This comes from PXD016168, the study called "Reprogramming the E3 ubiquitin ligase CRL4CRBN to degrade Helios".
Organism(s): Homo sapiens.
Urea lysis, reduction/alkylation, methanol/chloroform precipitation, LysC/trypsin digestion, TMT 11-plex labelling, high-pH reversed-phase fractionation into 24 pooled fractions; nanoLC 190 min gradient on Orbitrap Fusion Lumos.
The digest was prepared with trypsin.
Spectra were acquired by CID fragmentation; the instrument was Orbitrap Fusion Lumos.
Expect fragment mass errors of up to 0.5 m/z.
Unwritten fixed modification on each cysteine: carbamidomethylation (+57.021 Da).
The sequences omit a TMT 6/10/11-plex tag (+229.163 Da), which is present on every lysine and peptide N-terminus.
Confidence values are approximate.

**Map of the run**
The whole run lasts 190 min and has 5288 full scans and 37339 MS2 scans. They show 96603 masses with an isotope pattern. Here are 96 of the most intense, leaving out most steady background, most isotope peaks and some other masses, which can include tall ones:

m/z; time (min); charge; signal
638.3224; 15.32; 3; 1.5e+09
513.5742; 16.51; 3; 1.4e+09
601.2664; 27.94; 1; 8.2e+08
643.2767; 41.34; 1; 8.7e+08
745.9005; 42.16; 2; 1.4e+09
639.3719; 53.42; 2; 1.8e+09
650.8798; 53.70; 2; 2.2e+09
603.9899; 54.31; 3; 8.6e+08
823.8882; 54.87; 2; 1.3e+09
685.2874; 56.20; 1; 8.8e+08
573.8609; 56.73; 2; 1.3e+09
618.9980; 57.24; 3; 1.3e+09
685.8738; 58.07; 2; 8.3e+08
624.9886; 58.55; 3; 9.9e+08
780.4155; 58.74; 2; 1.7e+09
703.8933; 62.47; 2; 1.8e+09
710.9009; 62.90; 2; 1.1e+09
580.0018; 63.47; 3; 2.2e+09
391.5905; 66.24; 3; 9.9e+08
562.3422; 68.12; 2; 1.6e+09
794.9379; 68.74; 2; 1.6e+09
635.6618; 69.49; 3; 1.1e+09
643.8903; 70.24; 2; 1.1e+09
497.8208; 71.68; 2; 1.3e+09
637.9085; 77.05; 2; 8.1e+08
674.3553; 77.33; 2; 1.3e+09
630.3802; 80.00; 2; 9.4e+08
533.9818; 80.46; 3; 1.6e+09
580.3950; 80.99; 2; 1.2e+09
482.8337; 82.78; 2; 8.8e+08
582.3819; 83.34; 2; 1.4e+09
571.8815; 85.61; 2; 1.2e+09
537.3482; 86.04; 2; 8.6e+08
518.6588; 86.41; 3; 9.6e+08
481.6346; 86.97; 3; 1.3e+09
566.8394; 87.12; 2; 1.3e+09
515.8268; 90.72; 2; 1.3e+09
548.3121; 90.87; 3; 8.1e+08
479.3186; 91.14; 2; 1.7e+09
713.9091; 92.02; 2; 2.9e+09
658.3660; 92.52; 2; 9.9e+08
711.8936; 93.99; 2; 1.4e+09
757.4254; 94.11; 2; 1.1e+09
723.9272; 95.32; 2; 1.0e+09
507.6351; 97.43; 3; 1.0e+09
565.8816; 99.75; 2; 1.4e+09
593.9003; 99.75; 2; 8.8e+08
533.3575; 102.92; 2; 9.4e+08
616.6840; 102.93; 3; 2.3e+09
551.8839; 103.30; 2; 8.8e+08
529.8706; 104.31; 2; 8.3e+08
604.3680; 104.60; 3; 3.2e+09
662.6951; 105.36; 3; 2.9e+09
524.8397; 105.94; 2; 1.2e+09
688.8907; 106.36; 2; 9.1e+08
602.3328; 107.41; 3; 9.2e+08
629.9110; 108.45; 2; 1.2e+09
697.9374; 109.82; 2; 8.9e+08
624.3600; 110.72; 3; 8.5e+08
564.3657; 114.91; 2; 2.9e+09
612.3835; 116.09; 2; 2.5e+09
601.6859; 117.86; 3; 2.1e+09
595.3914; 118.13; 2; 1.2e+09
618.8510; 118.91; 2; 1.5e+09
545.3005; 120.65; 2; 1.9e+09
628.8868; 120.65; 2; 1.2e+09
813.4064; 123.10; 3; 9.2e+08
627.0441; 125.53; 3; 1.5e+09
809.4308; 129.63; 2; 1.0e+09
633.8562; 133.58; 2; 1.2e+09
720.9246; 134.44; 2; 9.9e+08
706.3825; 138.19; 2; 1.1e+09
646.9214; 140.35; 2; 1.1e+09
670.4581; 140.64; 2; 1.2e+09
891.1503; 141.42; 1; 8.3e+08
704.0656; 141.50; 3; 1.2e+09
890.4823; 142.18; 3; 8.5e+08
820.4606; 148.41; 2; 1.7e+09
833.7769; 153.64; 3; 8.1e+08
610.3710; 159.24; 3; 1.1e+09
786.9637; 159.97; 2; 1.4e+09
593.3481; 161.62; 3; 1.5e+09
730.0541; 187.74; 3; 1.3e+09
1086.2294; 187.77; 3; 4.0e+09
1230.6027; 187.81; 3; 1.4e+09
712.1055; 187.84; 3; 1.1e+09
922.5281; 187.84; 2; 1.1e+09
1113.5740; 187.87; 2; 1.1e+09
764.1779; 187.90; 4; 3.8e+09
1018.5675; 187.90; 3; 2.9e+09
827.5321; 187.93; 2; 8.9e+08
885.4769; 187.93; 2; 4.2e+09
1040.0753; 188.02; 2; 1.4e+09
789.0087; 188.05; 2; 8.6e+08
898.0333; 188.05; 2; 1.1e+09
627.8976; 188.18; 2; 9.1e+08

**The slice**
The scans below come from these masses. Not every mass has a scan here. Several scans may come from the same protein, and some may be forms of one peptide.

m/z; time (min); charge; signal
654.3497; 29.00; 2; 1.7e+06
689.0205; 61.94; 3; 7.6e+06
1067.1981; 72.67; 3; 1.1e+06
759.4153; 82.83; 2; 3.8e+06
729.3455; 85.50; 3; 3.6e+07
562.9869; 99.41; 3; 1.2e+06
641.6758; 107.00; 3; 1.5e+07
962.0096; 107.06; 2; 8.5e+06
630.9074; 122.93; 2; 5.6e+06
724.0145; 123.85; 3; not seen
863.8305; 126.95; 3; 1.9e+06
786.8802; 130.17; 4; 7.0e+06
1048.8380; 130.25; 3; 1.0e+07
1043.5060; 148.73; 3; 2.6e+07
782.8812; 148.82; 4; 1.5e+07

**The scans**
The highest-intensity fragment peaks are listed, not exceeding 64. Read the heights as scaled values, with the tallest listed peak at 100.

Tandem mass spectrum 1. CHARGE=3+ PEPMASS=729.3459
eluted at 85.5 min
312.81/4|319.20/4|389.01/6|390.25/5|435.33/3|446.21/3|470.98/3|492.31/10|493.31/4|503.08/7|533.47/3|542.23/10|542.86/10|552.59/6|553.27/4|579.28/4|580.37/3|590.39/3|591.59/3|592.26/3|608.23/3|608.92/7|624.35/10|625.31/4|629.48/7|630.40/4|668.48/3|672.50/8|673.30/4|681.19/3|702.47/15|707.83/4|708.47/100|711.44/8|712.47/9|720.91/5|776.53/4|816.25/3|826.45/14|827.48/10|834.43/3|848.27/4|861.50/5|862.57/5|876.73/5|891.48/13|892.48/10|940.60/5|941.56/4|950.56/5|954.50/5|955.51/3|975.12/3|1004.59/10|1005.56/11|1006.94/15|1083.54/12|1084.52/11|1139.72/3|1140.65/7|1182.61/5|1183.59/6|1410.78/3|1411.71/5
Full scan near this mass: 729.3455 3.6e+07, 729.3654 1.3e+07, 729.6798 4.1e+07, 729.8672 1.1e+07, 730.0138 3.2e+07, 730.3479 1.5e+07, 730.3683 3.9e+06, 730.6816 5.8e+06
Proposed peptide: CYASDQEVLDM[Oxidation]HGFLR
Confidence in the match: very strong
Source protein: Protein PML (PML, P29590)
Annotated peaks: 435.33 = y3; 492.31 = y4; 493.31 = y4 isotope; 542.23 = b7++; 552.59 = y9++; 553.27 = b2; 624.35 = b3; 625.31 = b3 isotope; 629.48 = y5; 630.40 = y5 isotope; 711.44 = b4; 776.53 = y6; 826.45 = b5; 891.48 = y7; 954.50 = b6; 955.51 = b6 isotope; 1004.59 = y8; 1006.94 = b15++; 1083.54 = b7; 1182.61 = b8; 1410.78 = b10

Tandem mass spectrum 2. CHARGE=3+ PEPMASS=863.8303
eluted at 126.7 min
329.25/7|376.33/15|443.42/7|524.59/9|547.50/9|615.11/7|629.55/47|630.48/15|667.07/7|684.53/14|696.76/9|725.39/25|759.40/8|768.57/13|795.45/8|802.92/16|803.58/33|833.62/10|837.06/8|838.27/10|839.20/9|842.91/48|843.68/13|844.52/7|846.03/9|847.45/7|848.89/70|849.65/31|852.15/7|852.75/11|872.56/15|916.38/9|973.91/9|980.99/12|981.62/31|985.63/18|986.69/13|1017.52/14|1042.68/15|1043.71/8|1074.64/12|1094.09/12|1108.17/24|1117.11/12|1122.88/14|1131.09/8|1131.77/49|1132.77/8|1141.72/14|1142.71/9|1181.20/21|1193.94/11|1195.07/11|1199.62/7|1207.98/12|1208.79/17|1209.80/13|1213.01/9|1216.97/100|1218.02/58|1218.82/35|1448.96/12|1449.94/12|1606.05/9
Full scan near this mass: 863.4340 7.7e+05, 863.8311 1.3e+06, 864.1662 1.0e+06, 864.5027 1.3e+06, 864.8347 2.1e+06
Proposed peptide: VNNSS[Formyl]LIGVGYTQTLRPGVK
Confidence in the match: weak
Alternative assignments: VNNS[Formyl]SLIGVGYTQTLRPGVK - very weak
Source protein: Non-selective voltage-gated ion channel VDAC2 (VDAC2, P45880)
Annotated peaks for the leading candidate: 329.25 = b1; 376.33 = y1; 443.42 = b2; 615.11 = y9++; 629.55 = y4; 630.48 = y4 isotope; 696.76 = y10++; 725.39 = y11++; 759.40 = b5; 768.57 = y5-NH3; 802.92 = y13++; 872.56 = b6; 916.38 = y15++; 973.91 = y16++; 980.99 = b16++; 985.63 = b7; 986.69 = b7 isotope; 1017.52 = y17++; 1042.68 = b8; 1043.71 = b8 isotope; 1131.09 = y19++; 1141.72 = b9; 1142.71 = b9 isotope; 1448.96 = y11; 1449.94 = y11 isotope

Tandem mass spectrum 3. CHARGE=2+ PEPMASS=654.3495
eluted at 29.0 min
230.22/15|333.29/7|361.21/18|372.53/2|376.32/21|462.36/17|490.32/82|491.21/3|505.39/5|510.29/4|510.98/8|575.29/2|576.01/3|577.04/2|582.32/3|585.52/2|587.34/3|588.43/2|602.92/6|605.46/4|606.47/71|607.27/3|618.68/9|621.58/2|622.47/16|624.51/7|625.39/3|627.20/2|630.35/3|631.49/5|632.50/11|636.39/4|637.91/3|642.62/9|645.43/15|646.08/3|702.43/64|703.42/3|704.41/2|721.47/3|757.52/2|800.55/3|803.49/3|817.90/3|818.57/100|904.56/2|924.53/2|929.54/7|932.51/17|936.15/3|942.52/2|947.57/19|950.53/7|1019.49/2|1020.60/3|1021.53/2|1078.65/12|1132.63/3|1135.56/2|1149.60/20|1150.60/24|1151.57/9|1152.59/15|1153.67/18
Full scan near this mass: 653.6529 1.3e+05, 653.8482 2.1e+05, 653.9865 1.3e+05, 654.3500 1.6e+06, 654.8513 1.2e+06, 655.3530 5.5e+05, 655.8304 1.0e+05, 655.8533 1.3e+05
Proposed peptide: MEPDTEK
Confidence in the match: very strong
Source protein: E3 ubiquitin-protein ligase RBBP6 (RBBP6, Q7Z6E9)
Annotated peaks: 333.29 = a1; 361.21 = b1; 376.32 = y1; 462.36 = a2; 490.32 = b2; 491.21 = b2 isotope; 505.39 = y2; 587.34 = b3; 606.47 = y3; 607.27 = y3 isotope; 645.43 = p-H2O++; 702.43 = b4; 721.47 = y4; 800.55 = y5-H2O; 803.49 = b5; 818.57 = y5; 929.54 = y6-H2O; 932.51 = b6; 947.57 = y6

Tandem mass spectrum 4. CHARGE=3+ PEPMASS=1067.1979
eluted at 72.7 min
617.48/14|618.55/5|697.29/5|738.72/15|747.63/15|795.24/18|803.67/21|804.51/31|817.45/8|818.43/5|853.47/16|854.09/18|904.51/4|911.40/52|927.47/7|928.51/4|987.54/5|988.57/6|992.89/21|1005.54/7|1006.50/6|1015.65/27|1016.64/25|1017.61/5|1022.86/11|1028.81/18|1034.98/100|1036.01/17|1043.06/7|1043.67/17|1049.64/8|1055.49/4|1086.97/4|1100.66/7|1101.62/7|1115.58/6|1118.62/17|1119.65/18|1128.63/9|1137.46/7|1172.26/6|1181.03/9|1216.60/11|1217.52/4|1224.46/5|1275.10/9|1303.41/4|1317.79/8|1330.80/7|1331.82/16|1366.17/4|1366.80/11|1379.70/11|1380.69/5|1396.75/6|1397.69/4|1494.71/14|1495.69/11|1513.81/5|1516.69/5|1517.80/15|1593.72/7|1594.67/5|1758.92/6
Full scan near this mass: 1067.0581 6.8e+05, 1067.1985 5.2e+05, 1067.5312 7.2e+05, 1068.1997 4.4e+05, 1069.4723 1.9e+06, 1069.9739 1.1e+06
Proposed peptide: KVTGTEGSSSTLVDYTSTSSTGGS[Phospho]PVR
Confidence in the match: moderate
Alternative assignments: KVTGTEGSSSTLVDYTSTSS[Phospho]TGGSPVR - very weak; KVTGTEGSSSTLVDYTSTS[Phospho]STGGSPVR - very weak
Source protein: E3 ubiquitin-protein ligase RBBP6 (RBBP6, Q7Z6E9)
Annotated peaks for the leading candidate: 747.63 = b11++; 853.47 = b13++; 904.51 = y17++; 911.40 = b14++; 927.47 = y9; 928.51 = y9 isotope; 992.89 = b15++; 1034.98 = p-H3PO4+++; 1043.06 = b16++; 1086.97 = b17++; 1115.58 = y11; 1118.62 = y12-H3PO4; 1137.46 = b18++; 1181.03 = b19++; 1216.60 = y12; 1217.52 = y12 isotope; 1224.46 = b20++; 1275.10 = b21++; 1303.41 = b22++; 1331.82 = b23++; 1366.17 = b24-H3PO4++; 1379.70 = y13; 1380.69 = y13 isotope; 1396.75 = y14-H3PO4; 1397.69 = y14-H3PO4 isotope; 1494.71 = y14; 1495.69 = y14 isotope; 1593.72 = y15; 1594.67 = y15 isotope

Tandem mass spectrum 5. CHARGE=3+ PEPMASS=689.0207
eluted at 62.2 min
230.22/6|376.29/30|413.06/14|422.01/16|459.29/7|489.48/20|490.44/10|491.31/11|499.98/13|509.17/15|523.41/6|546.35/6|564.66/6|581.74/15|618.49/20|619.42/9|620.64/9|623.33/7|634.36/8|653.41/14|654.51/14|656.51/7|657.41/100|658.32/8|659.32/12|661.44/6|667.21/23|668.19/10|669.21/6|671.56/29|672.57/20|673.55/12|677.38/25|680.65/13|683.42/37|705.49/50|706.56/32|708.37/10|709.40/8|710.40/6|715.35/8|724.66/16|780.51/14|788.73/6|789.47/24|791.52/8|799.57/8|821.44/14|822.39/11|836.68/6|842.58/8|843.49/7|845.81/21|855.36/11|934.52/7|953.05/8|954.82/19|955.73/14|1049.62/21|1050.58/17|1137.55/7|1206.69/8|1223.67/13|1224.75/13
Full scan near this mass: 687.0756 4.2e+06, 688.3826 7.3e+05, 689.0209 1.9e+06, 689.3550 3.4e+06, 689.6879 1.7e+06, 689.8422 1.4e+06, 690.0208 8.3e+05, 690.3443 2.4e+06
Proposed peptide: CSCALLDSSHSELK
Confidence in the match: very strong
Source protein: Protein PML (PML, P29590)
Annotated peaks: 376.29 = y1; 422.01 = y5++; 459.29 = b2-H2O; 489.48 = y2; 499.98 = y7-H2O++; 509.17 = y7++; 618.49 = y3; 619.42 = y3 isotope; 683.42 = p-H2O+++; 705.49 = y4; 708.37 = b4; 715.35 = b11-H2O++ or y11++; 724.66 = b11++; 821.44 = b5; 836.68 = b13-H2O++; 842.58 = y5; 934.52 = b6; 1049.62 = b7; 1050.58 = b7 isotope; 1223.67 = b9; 1224.75 = b9 isotope

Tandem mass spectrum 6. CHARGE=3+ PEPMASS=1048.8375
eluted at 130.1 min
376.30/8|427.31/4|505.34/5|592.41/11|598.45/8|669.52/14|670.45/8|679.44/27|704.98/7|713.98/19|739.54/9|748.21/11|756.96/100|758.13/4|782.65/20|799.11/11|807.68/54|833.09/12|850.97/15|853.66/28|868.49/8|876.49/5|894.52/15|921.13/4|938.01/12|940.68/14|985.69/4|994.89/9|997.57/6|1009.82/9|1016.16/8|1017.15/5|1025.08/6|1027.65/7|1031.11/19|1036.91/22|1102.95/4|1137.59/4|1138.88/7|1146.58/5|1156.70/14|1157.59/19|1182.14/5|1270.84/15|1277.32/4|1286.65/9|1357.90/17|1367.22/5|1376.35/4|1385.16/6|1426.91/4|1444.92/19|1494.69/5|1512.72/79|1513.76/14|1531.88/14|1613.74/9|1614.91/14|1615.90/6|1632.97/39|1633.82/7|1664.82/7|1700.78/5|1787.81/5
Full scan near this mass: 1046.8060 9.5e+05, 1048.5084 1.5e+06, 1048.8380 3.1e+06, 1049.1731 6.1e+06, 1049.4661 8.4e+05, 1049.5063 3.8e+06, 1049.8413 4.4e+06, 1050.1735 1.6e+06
Proposed peptide: LAALALASSENSSSTPEECEEM[Oxidation]SEK
Confidence in the match: very strong
Source protein: Nucleolar protein 56 (NOP56, O00567)
Annotated peaks: 376.30 = y1; 505.34 = y2; 592.41 = y3; 598.45 = b4; 669.52 = b5; 679.44 = b12++; 713.98 = b13-H2O++; 739.54 = y4; 756.96 = y10++; 782.65 = b6; 807.68 = y11++; 850.97 = y12++; 853.66 = b7; 868.49 = y5; 894.52 = y13++; 921.13 = b17-H2O++; 938.01 = y14++; 940.68 = b8; 985.69 = b18-H2O++; 994.89 = b18++ or y15++; 997.57 = y6; 1027.65 = b9; 1102.95 = y17++; 1137.59 = y18-H2O++; 1146.58 = y18++; 1156.70 = b10; 1157.59 = y7; 1182.14 = y19++; 1270.84 = b11; 1277.32 = b22++; 1286.65 = y8; 1357.90 = b12; 1376.35 = b24-H2O++; 1385.16 = b24++; 1426.91 = b13-H2O; 1444.92 = b13; 1494.69 = y10-H2O; 1512.72 = y10; 1513.76 = y10 isotope; 1531.88 = b14; 1613.74 = y11; 1614.91 = b15-H2O; 1632.97 = b15; 1633.82 = b15 isotope; 1700.78 = y12; 1787.81 = y13

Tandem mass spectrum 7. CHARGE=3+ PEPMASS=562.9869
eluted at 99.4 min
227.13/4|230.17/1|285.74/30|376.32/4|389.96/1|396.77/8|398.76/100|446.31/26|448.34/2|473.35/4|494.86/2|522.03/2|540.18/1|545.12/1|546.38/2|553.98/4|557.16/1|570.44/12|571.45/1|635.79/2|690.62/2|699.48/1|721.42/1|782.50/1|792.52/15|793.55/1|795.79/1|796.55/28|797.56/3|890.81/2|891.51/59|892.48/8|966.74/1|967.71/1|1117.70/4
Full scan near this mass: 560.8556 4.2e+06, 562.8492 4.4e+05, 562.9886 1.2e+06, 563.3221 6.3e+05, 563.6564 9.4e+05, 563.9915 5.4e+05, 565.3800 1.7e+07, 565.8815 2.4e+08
Proposed peptide: TADGFAVPEPPK
Confidence in the match: very strong
Source protein: ATP-dependent RNA helicase DDX42 (DDX42, Q86XP3)
Annotated peaks: 285.74 = y3++; 376.32 = y1; 396.77 = b6++; 398.76 = y5++; 446.31 = b7++; 473.35 = y2; 570.44 = y3; 571.45 = y3 isotope; 721.42 = b5; 792.52 = b6; 793.55 = b6 isotope; 796.55 = y5; 797.56 = y5 isotope; 891.51 = b7; 892.48 = b7 isotope; 1117.70 = b9

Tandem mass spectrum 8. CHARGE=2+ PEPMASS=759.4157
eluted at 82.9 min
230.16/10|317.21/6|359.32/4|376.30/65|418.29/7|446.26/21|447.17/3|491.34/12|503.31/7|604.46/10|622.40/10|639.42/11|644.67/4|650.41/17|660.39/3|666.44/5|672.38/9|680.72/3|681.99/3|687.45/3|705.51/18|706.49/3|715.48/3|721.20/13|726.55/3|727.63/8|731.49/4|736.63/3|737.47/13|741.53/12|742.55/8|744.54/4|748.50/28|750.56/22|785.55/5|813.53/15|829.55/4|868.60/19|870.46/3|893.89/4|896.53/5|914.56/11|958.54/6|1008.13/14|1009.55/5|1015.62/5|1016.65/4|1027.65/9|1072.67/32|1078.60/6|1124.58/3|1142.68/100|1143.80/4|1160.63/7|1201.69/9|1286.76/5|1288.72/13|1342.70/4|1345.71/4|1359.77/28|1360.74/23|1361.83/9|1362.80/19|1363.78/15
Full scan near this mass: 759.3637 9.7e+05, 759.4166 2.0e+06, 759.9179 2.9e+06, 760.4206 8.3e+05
Proposed peptide: SEGFYTIDK
Confidence in the match: very strong
Source protein: Histone-lysine N-methyltransferase SETD1B (SETD1B, Q9UPS6)
Annotated peaks: 317.21 = b1; 359.32 = y1-NH3; 376.30 = y1; 418.29 = a2; 446.26 = b2; 447.17 = b2 isotope; 491.34 = y2; 503.31 = b3; 604.46 = y3; 622.40 = a4; 650.41 = b4; 687.45 = y4-H2O; 705.51 = y4; 706.49 = y4 isotope; 750.56 = p-H2O++; 785.55 = a5; 813.53 = b5; 868.60 = y5; 896.53 = b6-H2O; 914.56 = b6; 1009.55 = b7-H2O; 1015.62 = y6; 1027.65 = b7; 1072.67 = y7; 1124.58 = b8-H2O; 1142.68 = b8; 1143.80 = b8 isotope; 1201.69 = y8

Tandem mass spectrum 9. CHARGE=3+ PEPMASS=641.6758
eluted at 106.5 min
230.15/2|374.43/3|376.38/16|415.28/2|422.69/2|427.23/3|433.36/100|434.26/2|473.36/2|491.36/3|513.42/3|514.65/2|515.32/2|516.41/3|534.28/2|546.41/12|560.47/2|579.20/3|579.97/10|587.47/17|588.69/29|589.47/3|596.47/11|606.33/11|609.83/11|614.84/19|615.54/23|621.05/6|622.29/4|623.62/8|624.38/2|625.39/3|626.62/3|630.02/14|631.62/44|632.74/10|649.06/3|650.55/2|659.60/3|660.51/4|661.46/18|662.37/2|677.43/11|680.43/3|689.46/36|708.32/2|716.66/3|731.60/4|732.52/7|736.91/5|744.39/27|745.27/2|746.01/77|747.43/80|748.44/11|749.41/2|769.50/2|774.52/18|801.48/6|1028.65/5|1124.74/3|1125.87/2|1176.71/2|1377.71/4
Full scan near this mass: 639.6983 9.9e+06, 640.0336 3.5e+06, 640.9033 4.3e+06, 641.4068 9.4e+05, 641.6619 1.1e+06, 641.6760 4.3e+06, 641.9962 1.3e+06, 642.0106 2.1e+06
Proposed peptide: PM[Oxidation]CIPPSYADLGK
Confidence in the match: very strong
Source protein: Non-selective voltage-gated ion channel VDAC2 (VDAC2, P45880)
Annotated peaks: 376.38 = y1; 433.36 = y2; 434.26 = y2 isotope; 546.41 = y3; 579.97 = y9-H2O++; 587.47 = b8-H2O++; 588.69 = y9++; 596.47 = b8++; 606.33 = a3; 631.62 = b9++; 661.46 = y4; 662.37 = y4 isotope; 680.43 = b10-H2O++; 689.46 = b10++; 732.52 = y5; 736.91 = b11-H2O++; 746.01 = b11++; 747.43 = b4; 748.44 = b4 isotope; 774.52 = b12++; 1028.65 = b7; 1176.71 = y9; 1377.71 = b10

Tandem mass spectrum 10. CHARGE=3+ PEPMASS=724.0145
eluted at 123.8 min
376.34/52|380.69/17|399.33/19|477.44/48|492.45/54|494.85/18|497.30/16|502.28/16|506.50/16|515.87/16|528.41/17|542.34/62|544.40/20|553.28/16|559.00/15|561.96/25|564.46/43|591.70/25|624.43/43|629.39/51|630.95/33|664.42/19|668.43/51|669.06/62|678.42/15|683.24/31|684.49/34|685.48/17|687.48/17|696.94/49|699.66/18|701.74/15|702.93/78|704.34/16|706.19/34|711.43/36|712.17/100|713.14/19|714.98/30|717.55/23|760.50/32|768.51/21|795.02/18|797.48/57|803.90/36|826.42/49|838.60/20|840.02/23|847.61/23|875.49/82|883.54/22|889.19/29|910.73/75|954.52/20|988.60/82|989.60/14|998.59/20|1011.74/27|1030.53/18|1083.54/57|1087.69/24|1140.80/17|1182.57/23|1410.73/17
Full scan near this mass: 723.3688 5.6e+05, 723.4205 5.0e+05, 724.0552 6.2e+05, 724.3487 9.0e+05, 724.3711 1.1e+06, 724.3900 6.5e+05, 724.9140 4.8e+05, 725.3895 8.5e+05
Compared with scan 1, this peptide measures about 15.99 Da lighter. Shared peaks include scan 1's b4, b5, b6, b7, b8, b10, y4 and y5. Moved by the same mass, divided by the ion's charge: scan 1's b15++ to 998.59, y6 to 760.50, y7 to 875.49, y8 to 988.60, y9++ to 544.40.
Proposed peptide: CYASDQEVLDMHGFLR
Confidence in the match: very strong
Source protein: Protein PML (PML, P29590)
Annotated peaks: 492.45 = y4; 494.85 = y8++; 544.40 = y9++; 553.28 = b2; 624.43 = b3; 629.39 = y5; 696.94 = b10-H2O++; 706.19 = b10++; 711.43 = b4; 760.50 = y6; 826.42 = b5; 840.02 = b12++; 875.49 = y7; 954.52 = b6; 988.60 = y8; 989.60 = y8 isotope; 998.59 = b15++; 1083.54 = b7; 1087.69 = y9; 1182.57 = b8; 1410.73 = b10

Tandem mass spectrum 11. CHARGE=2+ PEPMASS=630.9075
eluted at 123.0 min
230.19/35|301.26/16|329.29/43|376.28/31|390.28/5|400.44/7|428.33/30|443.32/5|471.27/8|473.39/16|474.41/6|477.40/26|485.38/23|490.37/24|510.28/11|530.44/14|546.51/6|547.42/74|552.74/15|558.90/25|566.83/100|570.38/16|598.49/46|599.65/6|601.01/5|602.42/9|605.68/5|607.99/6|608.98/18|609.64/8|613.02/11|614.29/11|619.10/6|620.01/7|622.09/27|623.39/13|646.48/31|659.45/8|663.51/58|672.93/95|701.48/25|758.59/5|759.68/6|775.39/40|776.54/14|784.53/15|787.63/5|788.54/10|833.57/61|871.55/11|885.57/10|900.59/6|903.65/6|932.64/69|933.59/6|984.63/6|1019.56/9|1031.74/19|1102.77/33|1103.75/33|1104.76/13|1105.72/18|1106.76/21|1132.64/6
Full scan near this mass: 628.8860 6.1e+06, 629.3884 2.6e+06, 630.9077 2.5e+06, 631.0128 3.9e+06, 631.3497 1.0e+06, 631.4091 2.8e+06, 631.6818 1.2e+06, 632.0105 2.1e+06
Proposed peptide: VVGIWTK
Confidence in the match: very strong
Source protein: Histone-lysine N-methyltransferase SETD1B (SETD1B, Q9UPS6)
Annotated peaks: 301.26 = a1; 329.29 = b1; 376.28 = y1; 400.44 = a2; 428.33 = b2; 477.40 = y2; 485.38 = b3; 598.49 = b4; 599.65 = b4 isotope; 622.09 = p-H2O++; 663.51 = y3; 758.59 = y4-H2O; 776.54 = y4; 784.53 = b5; 833.57 = y5; 885.57 = b6; 932.64 = y6; 933.59 = y6 isotope

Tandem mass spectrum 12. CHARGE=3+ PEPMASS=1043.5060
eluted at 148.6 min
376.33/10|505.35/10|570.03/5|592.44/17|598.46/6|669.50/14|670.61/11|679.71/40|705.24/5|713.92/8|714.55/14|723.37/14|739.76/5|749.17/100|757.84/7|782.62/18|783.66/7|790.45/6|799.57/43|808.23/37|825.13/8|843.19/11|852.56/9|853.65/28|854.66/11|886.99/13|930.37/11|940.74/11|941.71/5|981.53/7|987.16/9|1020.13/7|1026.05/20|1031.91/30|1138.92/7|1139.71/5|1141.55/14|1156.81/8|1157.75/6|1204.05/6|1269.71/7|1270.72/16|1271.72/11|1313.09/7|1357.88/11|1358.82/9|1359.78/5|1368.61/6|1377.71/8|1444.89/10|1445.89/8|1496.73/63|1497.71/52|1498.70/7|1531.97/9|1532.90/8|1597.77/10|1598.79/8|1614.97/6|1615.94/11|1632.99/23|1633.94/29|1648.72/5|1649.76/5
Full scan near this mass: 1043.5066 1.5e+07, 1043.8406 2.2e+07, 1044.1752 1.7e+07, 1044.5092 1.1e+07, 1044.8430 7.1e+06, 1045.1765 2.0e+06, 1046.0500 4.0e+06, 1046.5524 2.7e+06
Against scan 6, the neutral mass is about 15.99 Da lighter. Recurring here: that scan's b12, b12++, b13, b14, b15, y1, y2 and y3. Moved by the same mass, divided by the ion's charge: that scan's y5 to 852.56, y6 to 981.53, y7 to 1141.55, y10 to 1496.73, y10++ to 749.17.
Proposed peptide: LAALALASSENSSSTPEECEEMSEK
Confidence in the match: very strong
Source protein: Nucleolar protein 56 (NOP56, O00567)
Annotated peaks: 376.33 = y1; 505.35 = y2; 592.44 = y3; 598.46 = b4; 669.50 = b5; 679.71 = b12++; 713.92 = b13-H2O++; 723.37 = y4 or b13++; 749.17 = y10++; 782.62 = b6; 783.66 = b6 isotope; 799.57 = y11++; 808.23 = b15-H2O++; 843.19 = y12++; 852.56 = y5; 853.65 = b7; 854.66 = b7 isotope; 930.37 = b17++ or y14++; 940.74 = b8; 941.71 = b8 isotope; 981.53 = y6; 987.16 = y15++; 1141.55 = y7; 1156.81 = b10; 1157.75 = b10 isotope; 1270.72 = b11 or y8; 1357.88 = b12; 1358.82 = b12 isotope; 1444.89 = b13; 1445.89 = b13 isotope; 1496.73 = y10; 1497.71 = y10 isotope; 1531.97 = b14; 1532.90 = b14 isotope; 1597.77 = y11; 1598.79 = y11 isotope; 1614.97 = b15-H2O; 1615.94 = b15-NH3; 1632.99 = b15

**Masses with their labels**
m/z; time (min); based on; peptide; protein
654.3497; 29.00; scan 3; MEPDTEK; RBBP6
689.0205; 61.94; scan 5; CSCALLDSSHSELK; PML
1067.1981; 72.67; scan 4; KVTGTEGSSSTLVDYTSTSSTGGS[Phospho]PVR (site uncertain); RBBP6
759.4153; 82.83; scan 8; SEGFYTIDK; SETD1B
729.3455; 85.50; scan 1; CYASDQEVLDM[Oxidation]HGFLR; PML
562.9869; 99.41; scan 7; TADGFAVPEPPK; DDX42
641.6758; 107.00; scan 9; PM[Oxidation]CIPPSYADLGK; VDAC2
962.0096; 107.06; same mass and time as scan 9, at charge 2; PM[Oxidation]CIPPSYADLGK; VDAC2
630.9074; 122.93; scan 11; VVGIWTK; SETD1B
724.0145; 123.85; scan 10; CYASDQEVLDMHGFLR; PML
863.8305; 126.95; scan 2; VNNSS[Formyl]LIGVGYTQTLRPGVK (site uncertain); VDAC2
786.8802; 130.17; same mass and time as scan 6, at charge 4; LAALALASSENSSSTPEECEEM[Oxidation]SEK; NOP56
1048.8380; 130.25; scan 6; LAALALASSENSSSTPEECEEM[Oxidation]SEK; NOP56
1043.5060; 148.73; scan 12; LAALALASSENSSSTPEECEEMSEK; NOP56
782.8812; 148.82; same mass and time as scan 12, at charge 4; LAALALASSENSSSTPEECEEMSEK; NOP56

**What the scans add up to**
- Scans 1, 5 and 10: 2 peptides of Protein PML (PML, P29590). These scans cover residues 213-226 and 338-353 of its 882 residues.
- Scans 2 and 9: 2 peptides of Non-selective voltage-gated ion channel VDAC2 (VDAC2, P45880). These scans cover residues 11-23 and 248-267 of its 294 residues.
- Scans 3 and 4: 2 peptides of E3 ubiquitin-protein ligase RBBP6 (RBBP6, Q7Z6E9). These scans cover residues 1184-1190 and 1254-1280 of its 1792 residues.
- Scans 8 and 11: 2 peptides of Histone-lysine N-methyltransferase SETD1B (SETD1B, Q9UPS6). These scans cover residues 73-79 and 1749-1757 of its 1966 residues.